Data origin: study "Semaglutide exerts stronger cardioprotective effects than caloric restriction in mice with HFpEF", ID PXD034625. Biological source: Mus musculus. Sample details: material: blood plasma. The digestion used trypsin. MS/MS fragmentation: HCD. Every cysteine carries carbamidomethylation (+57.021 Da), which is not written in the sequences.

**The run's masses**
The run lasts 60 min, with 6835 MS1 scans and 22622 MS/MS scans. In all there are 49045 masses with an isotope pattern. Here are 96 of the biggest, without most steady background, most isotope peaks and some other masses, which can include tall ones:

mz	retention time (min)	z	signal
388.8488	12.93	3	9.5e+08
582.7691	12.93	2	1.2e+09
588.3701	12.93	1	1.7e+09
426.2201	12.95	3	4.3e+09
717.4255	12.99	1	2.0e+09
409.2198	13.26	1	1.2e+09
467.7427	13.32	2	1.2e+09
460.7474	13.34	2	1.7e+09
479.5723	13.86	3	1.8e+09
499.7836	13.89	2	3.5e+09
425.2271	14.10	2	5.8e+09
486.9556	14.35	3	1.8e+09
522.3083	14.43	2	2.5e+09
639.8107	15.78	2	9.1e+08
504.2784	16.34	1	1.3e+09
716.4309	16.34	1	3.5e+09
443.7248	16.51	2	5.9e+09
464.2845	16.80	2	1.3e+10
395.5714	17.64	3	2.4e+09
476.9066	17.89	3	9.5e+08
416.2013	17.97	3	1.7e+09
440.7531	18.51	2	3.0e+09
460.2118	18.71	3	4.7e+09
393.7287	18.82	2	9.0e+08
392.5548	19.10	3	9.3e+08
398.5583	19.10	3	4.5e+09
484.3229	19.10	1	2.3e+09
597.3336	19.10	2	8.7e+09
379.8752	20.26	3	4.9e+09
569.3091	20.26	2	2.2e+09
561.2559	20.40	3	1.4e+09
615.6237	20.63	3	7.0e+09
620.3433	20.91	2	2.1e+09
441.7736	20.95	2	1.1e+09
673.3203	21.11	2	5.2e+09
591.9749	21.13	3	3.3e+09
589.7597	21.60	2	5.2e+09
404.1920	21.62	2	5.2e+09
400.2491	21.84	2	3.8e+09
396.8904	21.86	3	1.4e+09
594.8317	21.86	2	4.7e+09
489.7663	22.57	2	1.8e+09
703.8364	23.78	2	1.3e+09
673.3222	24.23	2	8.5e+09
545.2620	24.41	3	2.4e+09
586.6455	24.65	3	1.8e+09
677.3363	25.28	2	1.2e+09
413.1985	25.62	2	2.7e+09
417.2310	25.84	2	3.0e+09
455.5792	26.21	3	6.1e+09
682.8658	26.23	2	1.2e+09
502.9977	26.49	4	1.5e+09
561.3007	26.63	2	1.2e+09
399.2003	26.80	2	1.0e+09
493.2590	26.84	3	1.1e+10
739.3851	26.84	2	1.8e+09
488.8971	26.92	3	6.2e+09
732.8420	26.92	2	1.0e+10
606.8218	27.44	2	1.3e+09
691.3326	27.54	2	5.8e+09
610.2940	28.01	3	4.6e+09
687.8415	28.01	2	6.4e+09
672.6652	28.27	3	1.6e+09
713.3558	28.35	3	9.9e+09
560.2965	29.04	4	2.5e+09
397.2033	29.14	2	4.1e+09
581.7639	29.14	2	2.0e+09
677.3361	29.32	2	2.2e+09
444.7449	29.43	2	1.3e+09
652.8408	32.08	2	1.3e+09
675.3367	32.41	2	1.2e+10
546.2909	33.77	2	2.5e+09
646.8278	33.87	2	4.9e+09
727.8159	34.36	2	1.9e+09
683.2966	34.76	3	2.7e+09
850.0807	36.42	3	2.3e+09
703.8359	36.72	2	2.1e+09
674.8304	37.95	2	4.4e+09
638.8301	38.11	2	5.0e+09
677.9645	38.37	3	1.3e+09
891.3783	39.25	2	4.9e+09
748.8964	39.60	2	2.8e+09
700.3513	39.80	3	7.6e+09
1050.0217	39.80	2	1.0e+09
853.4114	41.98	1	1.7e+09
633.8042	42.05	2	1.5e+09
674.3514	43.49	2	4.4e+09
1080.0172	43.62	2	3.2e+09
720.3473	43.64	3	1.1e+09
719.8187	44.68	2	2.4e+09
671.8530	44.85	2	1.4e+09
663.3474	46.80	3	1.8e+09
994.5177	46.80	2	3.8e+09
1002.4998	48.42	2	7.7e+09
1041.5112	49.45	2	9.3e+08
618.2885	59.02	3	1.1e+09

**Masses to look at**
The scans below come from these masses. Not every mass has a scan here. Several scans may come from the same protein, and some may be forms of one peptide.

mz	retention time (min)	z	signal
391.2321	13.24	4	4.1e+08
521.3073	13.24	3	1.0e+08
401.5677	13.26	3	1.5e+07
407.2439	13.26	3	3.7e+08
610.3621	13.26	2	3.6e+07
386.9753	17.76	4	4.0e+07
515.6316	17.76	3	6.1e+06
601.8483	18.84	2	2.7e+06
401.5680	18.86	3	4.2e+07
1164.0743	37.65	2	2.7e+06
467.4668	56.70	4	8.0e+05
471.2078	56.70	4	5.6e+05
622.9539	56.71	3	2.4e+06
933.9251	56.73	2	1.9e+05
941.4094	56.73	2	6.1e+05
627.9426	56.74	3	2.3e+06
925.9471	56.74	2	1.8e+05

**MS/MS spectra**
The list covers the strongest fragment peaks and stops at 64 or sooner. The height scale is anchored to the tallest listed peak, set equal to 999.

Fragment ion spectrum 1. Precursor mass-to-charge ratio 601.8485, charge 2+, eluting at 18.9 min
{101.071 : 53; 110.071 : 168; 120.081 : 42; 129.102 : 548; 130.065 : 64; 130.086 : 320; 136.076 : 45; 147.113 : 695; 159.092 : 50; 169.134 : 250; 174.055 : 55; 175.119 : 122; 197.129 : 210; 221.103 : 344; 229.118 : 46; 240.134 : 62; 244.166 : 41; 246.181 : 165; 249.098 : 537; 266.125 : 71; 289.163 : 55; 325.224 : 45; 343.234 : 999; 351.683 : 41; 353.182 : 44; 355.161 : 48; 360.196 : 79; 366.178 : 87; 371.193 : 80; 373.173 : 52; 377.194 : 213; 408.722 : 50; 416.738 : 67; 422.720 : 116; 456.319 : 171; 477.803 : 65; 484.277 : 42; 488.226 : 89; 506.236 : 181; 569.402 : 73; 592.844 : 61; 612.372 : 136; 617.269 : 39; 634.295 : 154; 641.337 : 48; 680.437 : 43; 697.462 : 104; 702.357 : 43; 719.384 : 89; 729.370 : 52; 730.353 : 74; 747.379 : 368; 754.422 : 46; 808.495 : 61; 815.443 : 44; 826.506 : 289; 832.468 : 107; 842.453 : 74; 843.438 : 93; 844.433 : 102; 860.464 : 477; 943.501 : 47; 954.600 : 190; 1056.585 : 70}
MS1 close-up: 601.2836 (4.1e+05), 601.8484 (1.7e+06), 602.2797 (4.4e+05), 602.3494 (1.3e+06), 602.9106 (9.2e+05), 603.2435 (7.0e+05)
Proposed sequence: (-17.03)-QHKEQLLPVK - almost certain
Fragment ions: 343.234: y3; 147.113: y1; 129.102: y1-H2O; 249.098: b2; 860.464: b7; 747.379: b6; 221.103: a2; 130.086: y1-NH3; 826.506: y7; 169.134: int. PV-CO; 377.194: b3; 197.129: int. PV; 954.600: y8; 506.236: b4; 456.319: y4; 110.071: immonium H; 246.181: y2; 634.295: b5; 832.468: a7; 697.462: y6; 843.438: b7-NH3; 719.384: a6; 488.226: b4-H2O; 371.193: int. EQL; 842.453: b7-H2O; 730.353: b6-NH3; 569.402: y5; 1056.585: b9; 477.803: y8^2+; 592.844: parent-H2O^2+; 808.495: y7-H2O; 101.071: immonium Q; 729.370: b6-H2O; 325.224: y3-H2O; 353.182: int. EQL-H2O; 680.437: y6-NH3; 484.277: int. EQLL; 617.269: b5-NH3

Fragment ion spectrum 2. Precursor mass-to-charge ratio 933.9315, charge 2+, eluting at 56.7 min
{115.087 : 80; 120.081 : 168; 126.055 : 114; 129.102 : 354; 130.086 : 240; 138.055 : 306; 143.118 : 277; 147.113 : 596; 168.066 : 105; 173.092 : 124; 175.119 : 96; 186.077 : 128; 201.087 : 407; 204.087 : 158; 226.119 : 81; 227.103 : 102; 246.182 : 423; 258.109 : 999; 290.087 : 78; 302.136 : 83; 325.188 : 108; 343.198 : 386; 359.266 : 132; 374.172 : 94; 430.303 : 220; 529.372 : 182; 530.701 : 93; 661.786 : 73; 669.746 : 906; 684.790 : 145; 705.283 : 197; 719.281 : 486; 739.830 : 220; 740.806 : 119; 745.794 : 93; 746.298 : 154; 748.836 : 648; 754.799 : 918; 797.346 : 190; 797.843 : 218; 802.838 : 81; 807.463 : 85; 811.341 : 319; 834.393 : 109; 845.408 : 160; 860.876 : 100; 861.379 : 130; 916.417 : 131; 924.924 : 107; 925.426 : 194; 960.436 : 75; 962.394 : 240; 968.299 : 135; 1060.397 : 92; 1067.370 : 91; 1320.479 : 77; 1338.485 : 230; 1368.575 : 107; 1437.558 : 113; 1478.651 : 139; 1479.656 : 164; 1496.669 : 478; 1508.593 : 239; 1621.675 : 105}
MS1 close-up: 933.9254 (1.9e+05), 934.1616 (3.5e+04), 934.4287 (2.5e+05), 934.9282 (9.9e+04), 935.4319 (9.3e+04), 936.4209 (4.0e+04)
Proposed sequence: AEGIPEFYDYDVALVK with a potassium ion in place of a proton (+37.956 Da); the site is not settled - highly likely
Fragment ions: 258.109: b3; 748.836: y12^2+; 147.113: y1; 1496.669: y12; 246.182: y2; 201.087: b2; 129.102: y1-H2O; 130.086: y1-NH3; 1508.593: b13; 1338.485: b11; 430.303: y4; 739.830: y12-H2O^2+; 925.426: parent-NH3^2+; 529.372: y5; 120.081: immonium F; 1479.656: y12-NH3; 1478.651: y12-H2O; 359.266: y3; 173.092: a2; 1437.558: b12; 924.924: parent-H2O^2+; 1621.675: b14; 227.103: int. PE; 374.172: int. PEF; 1060.397: b9; 807.463: y7; 1320.479: b11-H2O; 960.436: y8

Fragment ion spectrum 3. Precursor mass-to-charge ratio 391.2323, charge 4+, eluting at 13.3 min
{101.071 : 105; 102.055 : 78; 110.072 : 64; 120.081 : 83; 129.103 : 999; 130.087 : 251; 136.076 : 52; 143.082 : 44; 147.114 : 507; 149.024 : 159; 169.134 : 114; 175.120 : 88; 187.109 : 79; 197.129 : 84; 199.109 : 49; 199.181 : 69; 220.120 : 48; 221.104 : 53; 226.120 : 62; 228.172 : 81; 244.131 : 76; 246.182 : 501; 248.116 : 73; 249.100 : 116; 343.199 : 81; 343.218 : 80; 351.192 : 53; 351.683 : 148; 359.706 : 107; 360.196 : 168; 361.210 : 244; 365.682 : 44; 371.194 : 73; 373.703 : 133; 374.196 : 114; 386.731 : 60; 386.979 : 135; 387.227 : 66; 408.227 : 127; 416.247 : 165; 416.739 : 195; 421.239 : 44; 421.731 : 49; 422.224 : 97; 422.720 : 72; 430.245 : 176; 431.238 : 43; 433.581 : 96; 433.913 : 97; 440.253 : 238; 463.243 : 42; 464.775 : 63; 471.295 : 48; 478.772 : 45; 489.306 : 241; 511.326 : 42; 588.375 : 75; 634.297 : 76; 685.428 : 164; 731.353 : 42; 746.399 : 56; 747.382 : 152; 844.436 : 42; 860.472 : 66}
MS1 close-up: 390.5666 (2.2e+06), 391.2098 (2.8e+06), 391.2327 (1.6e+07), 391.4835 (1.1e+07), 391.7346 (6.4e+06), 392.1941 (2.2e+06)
Proposed sequence: QHKEQLLPVKDVK - almost certain
Fragment ions: 129.103: y1-H2O; 147.114: y1; 246.182: y2; 130.087: y1-NH3; 361.210: y3; 489.306: y4; 440.253: int. PVKD; 430.245: b7-H2O^2+; 685.428: y6; 747.382: b6-NH3; 386.979: parent-NH3^4+; 373.703: b6-H2O^2+; 249.100: b2-NH3; 374.196: b6-NH3^2+; 169.134: int. PV-CO; 101.071: a1; 197.129: int. PV; 343.199: y3-H2O; 228.172: y2-H2O; 343.218: y6^2+; 102.055: immonium E; 244.131: int. KD; 634.297: b5-NH3; 588.375: y5; 248.116: b2-H2O; 371.194: int. EQL; 387.227: parent-NH3^4+ isotope; 860.472: b7-NH3; 110.072: immonium H; 386.731: parent-H2O^4+; 746.399: b6-H2O; 471.295: y4-H2O; 478.772: b8-H2O^2+; 511.326: y9-H2O^2+

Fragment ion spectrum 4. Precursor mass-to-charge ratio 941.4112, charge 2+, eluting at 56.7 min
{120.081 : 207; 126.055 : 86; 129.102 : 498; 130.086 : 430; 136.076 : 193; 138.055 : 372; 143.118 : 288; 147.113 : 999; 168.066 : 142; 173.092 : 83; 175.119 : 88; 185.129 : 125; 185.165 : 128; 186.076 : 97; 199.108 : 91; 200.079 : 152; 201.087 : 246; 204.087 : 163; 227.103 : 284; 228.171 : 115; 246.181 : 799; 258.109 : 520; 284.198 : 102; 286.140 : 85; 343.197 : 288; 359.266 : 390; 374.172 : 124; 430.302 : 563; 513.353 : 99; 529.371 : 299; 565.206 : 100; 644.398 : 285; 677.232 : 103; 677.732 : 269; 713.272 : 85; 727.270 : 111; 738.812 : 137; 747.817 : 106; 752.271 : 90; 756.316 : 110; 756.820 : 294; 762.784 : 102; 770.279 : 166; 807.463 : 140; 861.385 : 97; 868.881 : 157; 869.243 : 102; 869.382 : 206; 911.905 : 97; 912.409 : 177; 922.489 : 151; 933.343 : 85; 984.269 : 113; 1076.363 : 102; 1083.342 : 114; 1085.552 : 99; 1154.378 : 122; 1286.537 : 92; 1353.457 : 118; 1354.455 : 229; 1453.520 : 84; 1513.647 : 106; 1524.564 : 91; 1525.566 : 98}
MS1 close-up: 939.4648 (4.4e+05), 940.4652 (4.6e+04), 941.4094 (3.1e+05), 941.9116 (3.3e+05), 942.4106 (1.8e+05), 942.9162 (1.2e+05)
Relative to scan 2, the neutral mass is about 14.96 Da heavier. Recurring here: that scan's b2, b3, y1, y2, y3, y4, y5 and y7. Moved by the same mass, divided by the ion's charge: that scan's b11 to 1353.457, y12^2+ to 756.316.
Proposed sequence: AEGIPEFYDYDVALVK with an iron(III) ion in place of three protons (+52.911 Da); the site is not settled - highly likely
Fragment ions: 147.113: y1; 246.181: y2; 430.302: y4; 258.109: b3; 129.102: y1-H2O; 130.086: y1-NH3; 359.266: y3; 529.371: y5; 644.398: y6; 201.087: b2; 120.081: immonium F; 136.076: immonium Y; 922.489: y8; 807.463: y7; 185.129: int. AL; 1353.457: b11; 228.171: y2-H2O; 756.316: y12^2+; 284.198: int. VAL; 1085.552: y9; 286.140: int. DVA; 173.092: a2

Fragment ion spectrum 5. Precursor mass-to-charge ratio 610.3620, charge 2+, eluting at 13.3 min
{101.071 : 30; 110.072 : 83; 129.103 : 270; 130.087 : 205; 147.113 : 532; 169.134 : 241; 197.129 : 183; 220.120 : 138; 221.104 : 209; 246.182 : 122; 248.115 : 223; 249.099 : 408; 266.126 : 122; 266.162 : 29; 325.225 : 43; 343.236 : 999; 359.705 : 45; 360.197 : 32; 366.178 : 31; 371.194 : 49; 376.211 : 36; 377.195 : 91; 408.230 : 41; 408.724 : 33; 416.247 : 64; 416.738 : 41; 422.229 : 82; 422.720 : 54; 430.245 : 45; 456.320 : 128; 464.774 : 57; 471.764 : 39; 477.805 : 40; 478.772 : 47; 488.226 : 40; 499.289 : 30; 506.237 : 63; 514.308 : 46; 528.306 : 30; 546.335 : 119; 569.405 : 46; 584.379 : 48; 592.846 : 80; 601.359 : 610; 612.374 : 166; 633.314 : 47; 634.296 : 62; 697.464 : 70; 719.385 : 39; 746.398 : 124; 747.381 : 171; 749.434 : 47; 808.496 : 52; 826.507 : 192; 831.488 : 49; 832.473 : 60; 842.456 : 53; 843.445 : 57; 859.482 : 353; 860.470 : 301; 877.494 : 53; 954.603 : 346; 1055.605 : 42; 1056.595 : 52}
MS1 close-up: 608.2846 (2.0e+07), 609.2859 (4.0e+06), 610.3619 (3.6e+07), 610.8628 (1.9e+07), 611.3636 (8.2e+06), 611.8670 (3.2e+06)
Relative to scan 1, the neutral mass is about 17.03 Da heavier. Shared peaks include that scan's y2, y3, y4, y5, y6, y7, y8 and y8^2+. Moved by the same mass: that scan's b2 to 266.126, b7 to 877.494.
Proposed sequence: QHKEQLLPVK - almost certain
Fragment ions: 343.236: y3; 601.359: parent-H2O^2+; 147.113: y1; 249.099: b2-NH3; 859.482: b7-H2O; 954.603: y8; 860.470: b7-NH3; 129.103: y1-H2O; 169.134: int. PV-CO; 248.115: b2-H2O; 130.087: y1-NH3; 826.507: y7; 197.129: int. PV; 747.381: b6-NH3; 456.320: y4; 746.398: b6-H2O; 266.126: b2; 246.182: y2; 546.335: y9^2+; 377.195: b3-NH3; 110.072: immonium H; 697.464: y6; 506.237: b4-NH3; 634.296: b5-NH3; 877.494: b7; 808.496: y7-H2O; 1056.595: b9-NH3; 371.194: int. EQL; 478.772: b8-H2O^2+; 633.314: b5-H2O; 569.405: y5; 430.245: b7-H2O^2+; 325.225: y3-H2O; 1055.605: b9-H2O; 477.805: y8^2+; 376.211: b3-H2O; 499.289: int. KEQL; 101.071: a1; 528.306: b9-H2O^2+; 266.162: int. HK

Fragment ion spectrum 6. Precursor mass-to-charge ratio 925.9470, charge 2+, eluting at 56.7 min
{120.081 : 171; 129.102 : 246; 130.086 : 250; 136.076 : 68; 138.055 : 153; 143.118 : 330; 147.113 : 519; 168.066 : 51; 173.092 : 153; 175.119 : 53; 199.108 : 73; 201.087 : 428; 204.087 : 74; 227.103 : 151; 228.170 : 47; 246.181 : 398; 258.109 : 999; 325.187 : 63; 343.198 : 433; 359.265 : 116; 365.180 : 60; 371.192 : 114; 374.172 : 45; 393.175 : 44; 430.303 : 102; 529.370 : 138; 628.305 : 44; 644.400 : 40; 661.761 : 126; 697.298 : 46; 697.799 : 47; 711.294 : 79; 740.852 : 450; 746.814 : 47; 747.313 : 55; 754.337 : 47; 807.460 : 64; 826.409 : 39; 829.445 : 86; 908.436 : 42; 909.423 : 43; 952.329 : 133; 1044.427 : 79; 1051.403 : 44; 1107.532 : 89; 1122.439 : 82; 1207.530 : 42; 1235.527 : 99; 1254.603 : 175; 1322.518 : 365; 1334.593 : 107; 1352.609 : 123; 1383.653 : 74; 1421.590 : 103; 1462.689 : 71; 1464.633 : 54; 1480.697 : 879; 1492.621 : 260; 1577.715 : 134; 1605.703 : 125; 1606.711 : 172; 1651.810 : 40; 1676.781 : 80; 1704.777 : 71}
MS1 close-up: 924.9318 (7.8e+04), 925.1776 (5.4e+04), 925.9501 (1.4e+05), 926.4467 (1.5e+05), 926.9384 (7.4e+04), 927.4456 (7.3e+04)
Compared with scan 2, this peptide measures about 15.97 Da lighter. Recurring here: scan 2's b2, b3, y1, y2, y3, y4, y5 and y7. Shifted by that mass: that scan's b9 to 1044.427, b11 to 1322.518, b12 to 1421.590, b13 to 1492.621, b14 to 1605.703.
Proposed sequence: AEGIPEFYDYDVALVK, carrying a sodium ion in place of a proton (+21.982 Da) at an undetermined site - highly likely
Fragment ions: 258.109: b3; 1480.697: y12; 147.113: y1; 740.852: y12^2+; 343.198: a4; 201.087: b2; 246.181: y2; 1322.518: b11; 1492.621: b13; 130.086: y1-NH3; 129.102: y1-H2O; 1254.603: y10; 1606.711: b14 isotope; 120.081: immonium F; 173.092: a2; 227.103: int. PE; 529.370: y5; 1577.715: a14; 1605.703: b14; 359.265: y3; 371.192: b4; 1421.590: b12; 430.303: y4; 1107.532: y9; 1676.781: a15; 1044.427: b9; 1383.653: y11; 199.108: int. PE-CO; 1462.689: y12-H2O; 1704.777: b15; 136.076: immonium Y; 807.460: y7; 1464.633: a13; 228.170: y2-H2O; 374.172: int. PEF; 644.400: y6

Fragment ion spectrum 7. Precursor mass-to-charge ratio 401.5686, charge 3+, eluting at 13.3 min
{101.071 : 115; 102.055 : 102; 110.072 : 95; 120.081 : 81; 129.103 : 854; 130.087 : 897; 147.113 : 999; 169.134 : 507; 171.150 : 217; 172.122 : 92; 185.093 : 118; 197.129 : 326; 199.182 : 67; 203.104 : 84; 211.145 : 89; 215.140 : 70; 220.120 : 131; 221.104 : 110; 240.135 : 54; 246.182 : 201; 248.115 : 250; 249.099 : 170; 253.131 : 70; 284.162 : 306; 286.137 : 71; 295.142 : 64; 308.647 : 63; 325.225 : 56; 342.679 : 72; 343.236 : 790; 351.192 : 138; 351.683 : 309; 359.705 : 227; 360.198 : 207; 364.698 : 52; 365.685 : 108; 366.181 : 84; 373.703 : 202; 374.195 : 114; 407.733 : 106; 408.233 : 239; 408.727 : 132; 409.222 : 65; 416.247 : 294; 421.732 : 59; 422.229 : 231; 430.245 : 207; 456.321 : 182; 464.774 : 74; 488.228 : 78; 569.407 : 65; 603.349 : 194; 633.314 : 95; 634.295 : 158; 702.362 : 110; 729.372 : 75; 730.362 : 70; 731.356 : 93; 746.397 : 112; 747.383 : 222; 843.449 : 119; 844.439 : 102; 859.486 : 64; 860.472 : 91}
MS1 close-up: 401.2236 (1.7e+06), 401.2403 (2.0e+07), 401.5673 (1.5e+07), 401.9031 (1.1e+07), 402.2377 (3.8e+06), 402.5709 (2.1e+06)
Same neutral mass as scan 1, at another charge, but 6 min earlier. Shared peaks include scan 1's b5, b6, b7, y1, y2, y3, y4 and y5.
Proposed sequence: (-17.03)-QHKEQLLPVK - almost certain
Fragment ions: 147.113: y1; 130.087: y1-NH3; 129.103: y1-H2O; 343.236: y3; 169.134: int. PV-CO; 197.129: int. PV; 747.383: b6; 246.182: y2; 456.321: y4; 249.099: b2; 634.295: b5; 101.071: immonium Q; 374.195: b6^2+; 221.104: a2; 365.685: b6-NH3^2+; 102.055: immonium E; 110.072: immonium H; 172.122: y3^2+; 860.472: b7; 211.145: int. LP; 488.228: b4-H2O; 729.372: b6-H2O; 730.362: b6-NH3; 569.407: y5; 308.647: b5-H2O^2+; 421.732: b7-H2O^2+; 325.225: y3-H2O

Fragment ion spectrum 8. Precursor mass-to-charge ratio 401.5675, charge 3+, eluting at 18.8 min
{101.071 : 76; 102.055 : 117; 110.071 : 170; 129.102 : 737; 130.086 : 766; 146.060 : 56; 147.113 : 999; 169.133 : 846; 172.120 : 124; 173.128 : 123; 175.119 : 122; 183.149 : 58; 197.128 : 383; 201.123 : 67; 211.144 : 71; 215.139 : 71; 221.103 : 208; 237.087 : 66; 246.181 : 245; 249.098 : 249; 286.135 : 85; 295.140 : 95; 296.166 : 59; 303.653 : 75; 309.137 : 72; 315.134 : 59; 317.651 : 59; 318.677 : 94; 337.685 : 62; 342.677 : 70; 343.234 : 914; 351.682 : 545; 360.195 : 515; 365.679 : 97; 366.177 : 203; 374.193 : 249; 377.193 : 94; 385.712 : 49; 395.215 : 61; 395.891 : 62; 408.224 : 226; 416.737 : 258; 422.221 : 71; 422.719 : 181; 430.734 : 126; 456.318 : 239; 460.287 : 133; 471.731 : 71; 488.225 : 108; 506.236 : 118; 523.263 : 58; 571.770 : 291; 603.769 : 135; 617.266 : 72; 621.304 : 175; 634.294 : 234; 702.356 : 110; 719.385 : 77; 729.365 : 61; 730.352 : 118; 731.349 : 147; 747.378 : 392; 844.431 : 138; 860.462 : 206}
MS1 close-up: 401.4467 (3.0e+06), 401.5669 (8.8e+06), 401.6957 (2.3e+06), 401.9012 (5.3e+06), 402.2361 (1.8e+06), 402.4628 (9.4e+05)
Same neutral mass as scan 1, in a different charge state and at about the same time. Recurring here: that scan's b4, b5, b6, b7, y1, y2, y3 and y4.
Proposed sequence: (-17.03)-QHKEQLLPVK - almost certain
Fragment ions: 147.113: y1; 343.234: y3; 169.133: int. PV-CO; 130.086: y1-NH3; 129.102: y1-H2O; 747.378: b6; 197.128: int. PV; 249.098: b2; 374.193: b6^2+; 246.181: y2; 456.318: y4; 634.294: b5; 221.103: a2; 860.462: b7; 110.071: immonium H; 430.734: b7^2+; 172.120: y3^2+; 730.352: b6-NH3; 506.236: b4; 102.055: immonium E; 488.225: b4-H2O; 365.679: b6-NH3^2+; 377.193: b3; 719.385: a6; 101.071: immonium Q; 309.137: b5-NH3^2+; 617.266: b5-NH3; 422.221: b7-NH3^2+; 211.144: int. LP; 395.891: parent-NH3^3+; 729.365: b6-H2O; 317.651: b5^2+; 523.263: int. HKEQ; 183.149: int. LP-CO

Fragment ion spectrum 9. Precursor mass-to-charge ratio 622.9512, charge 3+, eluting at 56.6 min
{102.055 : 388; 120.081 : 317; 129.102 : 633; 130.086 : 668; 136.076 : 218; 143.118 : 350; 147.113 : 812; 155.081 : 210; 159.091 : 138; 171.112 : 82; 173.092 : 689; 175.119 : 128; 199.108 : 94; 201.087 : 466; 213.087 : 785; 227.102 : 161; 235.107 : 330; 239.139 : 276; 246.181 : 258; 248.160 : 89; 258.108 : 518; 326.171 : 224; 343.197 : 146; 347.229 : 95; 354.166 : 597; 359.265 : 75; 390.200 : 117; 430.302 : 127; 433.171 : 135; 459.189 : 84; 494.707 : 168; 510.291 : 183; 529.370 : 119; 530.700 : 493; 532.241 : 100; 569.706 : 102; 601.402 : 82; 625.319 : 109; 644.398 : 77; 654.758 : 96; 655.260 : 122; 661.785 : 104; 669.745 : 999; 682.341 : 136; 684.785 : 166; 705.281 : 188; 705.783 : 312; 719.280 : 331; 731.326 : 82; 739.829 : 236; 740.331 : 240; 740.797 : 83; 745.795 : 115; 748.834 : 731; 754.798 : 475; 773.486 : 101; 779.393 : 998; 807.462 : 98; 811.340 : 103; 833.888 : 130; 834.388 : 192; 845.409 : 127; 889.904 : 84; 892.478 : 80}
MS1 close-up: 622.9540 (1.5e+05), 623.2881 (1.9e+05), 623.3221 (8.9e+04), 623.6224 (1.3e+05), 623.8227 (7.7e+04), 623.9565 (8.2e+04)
Same neutral mass as scan 2, in a different charge state and at about the same time. A modification may sit on another residue here, which would move the fragments between the two sites. The peaks in common include that scan's b3, y1, y2, y3, y4, y5, y7 and y12^2+.
Proposed sequence: AEGIPEFYDYDVALVK, carrying a calcium ion in place of two protons (+37.947 Da) at an undetermined site - highly likely
Fragment ions: 147.113: y1; 748.834: y12^2+; 173.092: a2; 130.086: y1-NH3; 129.102: y1-H2O; 258.108: b3; 201.087: b2; 102.055: immonium E; 120.081: immonium F; 246.181: y2; 740.331: y12-H2O^2+ isotope; 739.829: y12-H2O^2+; 136.076: immonium Y; 834.388: y14^2+ isotope; 833.888: y14^2+; 430.302: y4; 529.370: y5; 807.462: y7; 644.398: y6; 359.265: y3

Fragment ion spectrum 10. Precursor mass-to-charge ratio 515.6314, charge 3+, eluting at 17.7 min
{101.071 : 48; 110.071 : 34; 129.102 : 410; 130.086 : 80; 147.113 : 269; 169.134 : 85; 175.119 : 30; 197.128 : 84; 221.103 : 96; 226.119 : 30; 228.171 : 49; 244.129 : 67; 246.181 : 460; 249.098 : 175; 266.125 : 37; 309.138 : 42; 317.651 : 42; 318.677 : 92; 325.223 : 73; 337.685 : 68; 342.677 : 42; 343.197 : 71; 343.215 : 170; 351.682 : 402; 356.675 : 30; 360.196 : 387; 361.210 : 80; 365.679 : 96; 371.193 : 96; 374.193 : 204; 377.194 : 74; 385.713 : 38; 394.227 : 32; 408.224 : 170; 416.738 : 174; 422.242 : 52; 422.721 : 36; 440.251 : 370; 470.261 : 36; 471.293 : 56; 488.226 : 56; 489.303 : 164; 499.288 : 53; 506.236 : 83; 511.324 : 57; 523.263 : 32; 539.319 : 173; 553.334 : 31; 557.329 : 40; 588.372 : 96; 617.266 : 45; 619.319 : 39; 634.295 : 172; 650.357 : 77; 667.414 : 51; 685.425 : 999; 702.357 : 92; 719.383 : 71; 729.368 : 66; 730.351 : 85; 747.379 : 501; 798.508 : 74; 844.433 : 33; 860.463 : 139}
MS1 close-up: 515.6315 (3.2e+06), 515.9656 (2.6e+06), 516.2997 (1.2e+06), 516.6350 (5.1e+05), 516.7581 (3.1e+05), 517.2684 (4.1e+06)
Compared with scan 3, this peptide measures about 17.03 Da lighter. Recurring here: scan 3's y1, y2, y3, y4, y5, y6 and y6^2+.
Proposed sequence: (-17.03)-QHKEQLLPVKDVK - almost certain
Fragment ions: 685.425: y6; 747.379: b6; 246.181: y2; 129.102: y1-H2O; 440.251: int. PVKD; 147.113: y1; 374.193: b6^2+; 249.098: b2; 539.319: int. PVKDV; 634.295: b5; 343.215: y6^2+; 489.303: y4; 860.463: b7; 221.103: a2; 371.193: int. EQL; 365.679: b6-NH3^2+; 588.372: y5; 730.351: b6-NH3; 169.134: int. PV-CO; 197.128: int. PV; 506.236: b4; 130.086: y1-NH3; 361.210: y3; 650.357: b11^2+; 377.194: b3; 798.508: y7; 325.223: int. PVK; 343.197: y3-H2O; 719.383: a6; 244.129: int. KD; 729.368: b6-H2O; 511.324: y9-H2O^2+; 471.293: y4-H2O; 488.226: b4-H2O; 499.288: int. KEQL; 667.414: y6-H2O; 228.171: y2-H2O; 101.071: immonium Q; 617.266: b5-NH3; 317.651: b5^2+; 309.138: b5-NH3^2+; 470.261: b8-H2O^2+; 110.071: immonium H; 523.263: int. HKEQ

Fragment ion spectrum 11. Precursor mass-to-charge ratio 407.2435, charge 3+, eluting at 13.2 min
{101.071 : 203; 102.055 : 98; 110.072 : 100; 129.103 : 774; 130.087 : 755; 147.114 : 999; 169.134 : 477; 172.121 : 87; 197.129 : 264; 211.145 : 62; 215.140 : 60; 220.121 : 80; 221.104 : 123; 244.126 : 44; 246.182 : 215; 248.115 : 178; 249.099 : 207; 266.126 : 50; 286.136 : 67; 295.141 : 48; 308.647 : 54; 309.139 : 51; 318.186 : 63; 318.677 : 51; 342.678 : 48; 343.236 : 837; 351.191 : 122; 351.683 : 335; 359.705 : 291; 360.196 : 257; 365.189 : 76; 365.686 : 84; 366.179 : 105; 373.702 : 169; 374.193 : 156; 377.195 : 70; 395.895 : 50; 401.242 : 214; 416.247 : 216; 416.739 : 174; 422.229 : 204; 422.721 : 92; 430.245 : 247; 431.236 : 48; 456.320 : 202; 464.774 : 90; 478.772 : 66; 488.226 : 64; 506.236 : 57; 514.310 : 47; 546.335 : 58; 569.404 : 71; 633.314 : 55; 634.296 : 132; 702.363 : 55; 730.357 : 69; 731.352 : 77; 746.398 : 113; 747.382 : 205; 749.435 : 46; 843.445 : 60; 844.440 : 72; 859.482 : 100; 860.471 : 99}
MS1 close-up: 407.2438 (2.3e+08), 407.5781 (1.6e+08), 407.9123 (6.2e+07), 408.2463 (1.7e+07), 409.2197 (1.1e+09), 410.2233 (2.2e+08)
Same neutral mass as scan 5, in a different charge state and at about the same time. Shared peaks include scan 5's b2, y1, y2, y3, y4, y5 and y9^2+.
Proposed sequence: QHKEQLLPVK - almost certain
Fragment ions: 147.114: y1; 343.236: y3; 129.103: y1-H2O; 130.087: y1-NH3; 169.134: int. PV-CO; 197.129: int. PV; 430.245: b7-H2O^2+; 246.182: y2; 401.242: parent-H2O^3+; 249.099: b2-NH3; 747.382: b6-NH3; 101.071: a1; 456.320: y4; 248.115: b2-H2O; 373.702: b6-H2O^2+; 374.193: b6-NH3^2+; 634.296: b5-NH3; 746.398: b6-H2O; 110.072: immonium H; 859.482: b7-H2O; 860.471: b7-NH3; 102.055: immonium E; 172.121: y3^2+; 569.404: y5; 377.195: b3-NH3; 478.772: b8-H2O^2+; 211.145: int. LP; 546.335: y9^2+; 506.236: b4-NH3; 633.314: b5-H2O; 266.126: b2

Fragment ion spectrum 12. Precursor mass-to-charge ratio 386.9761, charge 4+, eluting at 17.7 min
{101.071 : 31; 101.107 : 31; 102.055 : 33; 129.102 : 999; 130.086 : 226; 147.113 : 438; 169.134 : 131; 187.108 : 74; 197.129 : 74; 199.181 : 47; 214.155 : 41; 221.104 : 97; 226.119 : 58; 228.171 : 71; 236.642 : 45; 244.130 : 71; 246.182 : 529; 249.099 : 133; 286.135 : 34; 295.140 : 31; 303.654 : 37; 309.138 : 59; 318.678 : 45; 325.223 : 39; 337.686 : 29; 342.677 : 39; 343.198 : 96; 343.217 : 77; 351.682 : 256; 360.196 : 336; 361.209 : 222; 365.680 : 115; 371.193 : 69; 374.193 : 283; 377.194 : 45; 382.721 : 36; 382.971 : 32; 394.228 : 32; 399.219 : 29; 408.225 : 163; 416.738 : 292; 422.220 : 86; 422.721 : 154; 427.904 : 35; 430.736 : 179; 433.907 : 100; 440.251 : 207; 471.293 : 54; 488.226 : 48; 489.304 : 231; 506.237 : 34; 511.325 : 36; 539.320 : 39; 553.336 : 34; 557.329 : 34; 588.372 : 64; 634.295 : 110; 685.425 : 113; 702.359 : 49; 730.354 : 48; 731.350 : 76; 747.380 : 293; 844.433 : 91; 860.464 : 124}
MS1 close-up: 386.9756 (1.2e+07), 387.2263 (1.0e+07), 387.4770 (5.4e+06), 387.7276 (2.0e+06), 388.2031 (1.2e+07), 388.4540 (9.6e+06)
The same neutral mass as scan 10, at another charge and at about the same time. Shared peaks include scan 10's b7, y1, y2, y3, y4, y5, y6 and y6^2+.
Proposed sequence: (-17.03)-QHKEQLLPVKDVK - almost certain
Fragment ions: 129.102: y1-H2O; 246.182: y2; 147.113: y1; 747.380: b6; 374.193: b6^2+; 489.304: y4; 130.086: y1-NH3; 361.209: y3; 440.251: int. PVKD; 430.736: b7^2+; 249.099: b2; 169.134: int. PV-CO; 860.464: b7; 365.680: b6-NH3^2+; 685.425: y6; 634.295: b5; 433.907: b11^3+; 221.104: a2; 343.198: y3-H2O; 422.220: b7-NH3^2+; 343.217: y6^2+; 197.129: int. PV; 228.171: y2-H2O; 244.130: int. KD; 371.193: int. EQL; 588.372: y5; 309.138: b5-NH3^2+; 471.293: y4-H2O; 730.354: b6-NH3; 488.226: b4-H2O; 236.642: y4-NH3^2+; 377.194: b3; 539.320: int. PVKDV; 325.223: int. PVK; 382.721: parent-NH3^4+; 511.325: y9-H2O^2+; 506.237: b4; 102.055: immonium E; 382.971: parent-NH3^4+ isotope; 101.107: immonium K; 101.071: immonium Q

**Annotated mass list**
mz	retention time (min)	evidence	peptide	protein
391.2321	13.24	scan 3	QHKEQLLPVKDVK	Cfb
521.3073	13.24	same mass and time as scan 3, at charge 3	QHKEQLLPVKDVK	Cfb
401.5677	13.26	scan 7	(-17.03)-QHKEQLLPVK	Cfb
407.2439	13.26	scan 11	QHKEQLLPVK	Cfb
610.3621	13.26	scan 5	QHKEQLLPVK	Cfb
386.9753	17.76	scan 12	(-17.03)-QHKEQLLPVKDVK	Cfb
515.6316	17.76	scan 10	(-17.03)-QHKEQLLPVKDVK	Cfb
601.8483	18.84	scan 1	(-17.03)-QHKEQLLPVK	Cfb
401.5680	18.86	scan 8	(-17.03)-QHKEQLLPVK	Cfb
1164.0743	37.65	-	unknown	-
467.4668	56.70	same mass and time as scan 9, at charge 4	AEGIPEFYDYDVALVK and a calcium ion in place of two protons (+37.947 Da), position not fixed by the fragments	Cfb
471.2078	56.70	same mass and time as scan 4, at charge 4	AEGIPEFYDYDVALVK with an iron(III) ion in place of three protons (+52.911 Da); the site is not settled	Cfb
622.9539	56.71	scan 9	AEGIPEFYDYDVALVK plus a calcium ion in place of two protons (+37.947 Da), site not determined	Cfb
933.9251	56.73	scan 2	AEGIPEFYDYDVALVK, carrying a potassium ion in place of a proton (+37.956 Da) at an undetermined site	Cfb
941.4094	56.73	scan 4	AEGIPEFYDYDVALVK with an iron(III) ion in place of three protons (+52.911 Da) (unlocalised)	Cfb
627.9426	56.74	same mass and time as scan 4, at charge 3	AEGIPEFYDYDVALVK + an iron(III) ion in place of three protons (+52.911 Da) (site open)	Cfb
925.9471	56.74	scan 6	AEGIPEFYDYDVALVK + a sodium ion in place of a proton (+21.982 Da) (site open)	Cfb

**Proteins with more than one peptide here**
- Scans 1, 2, 3, 4, 5, 6, 7, 8, 9, 10, 11 and 12: 3 peptides of Complement factor B (Cfb, P04186). These scans cover residues 563-578 and 614-626 of its 761 residues.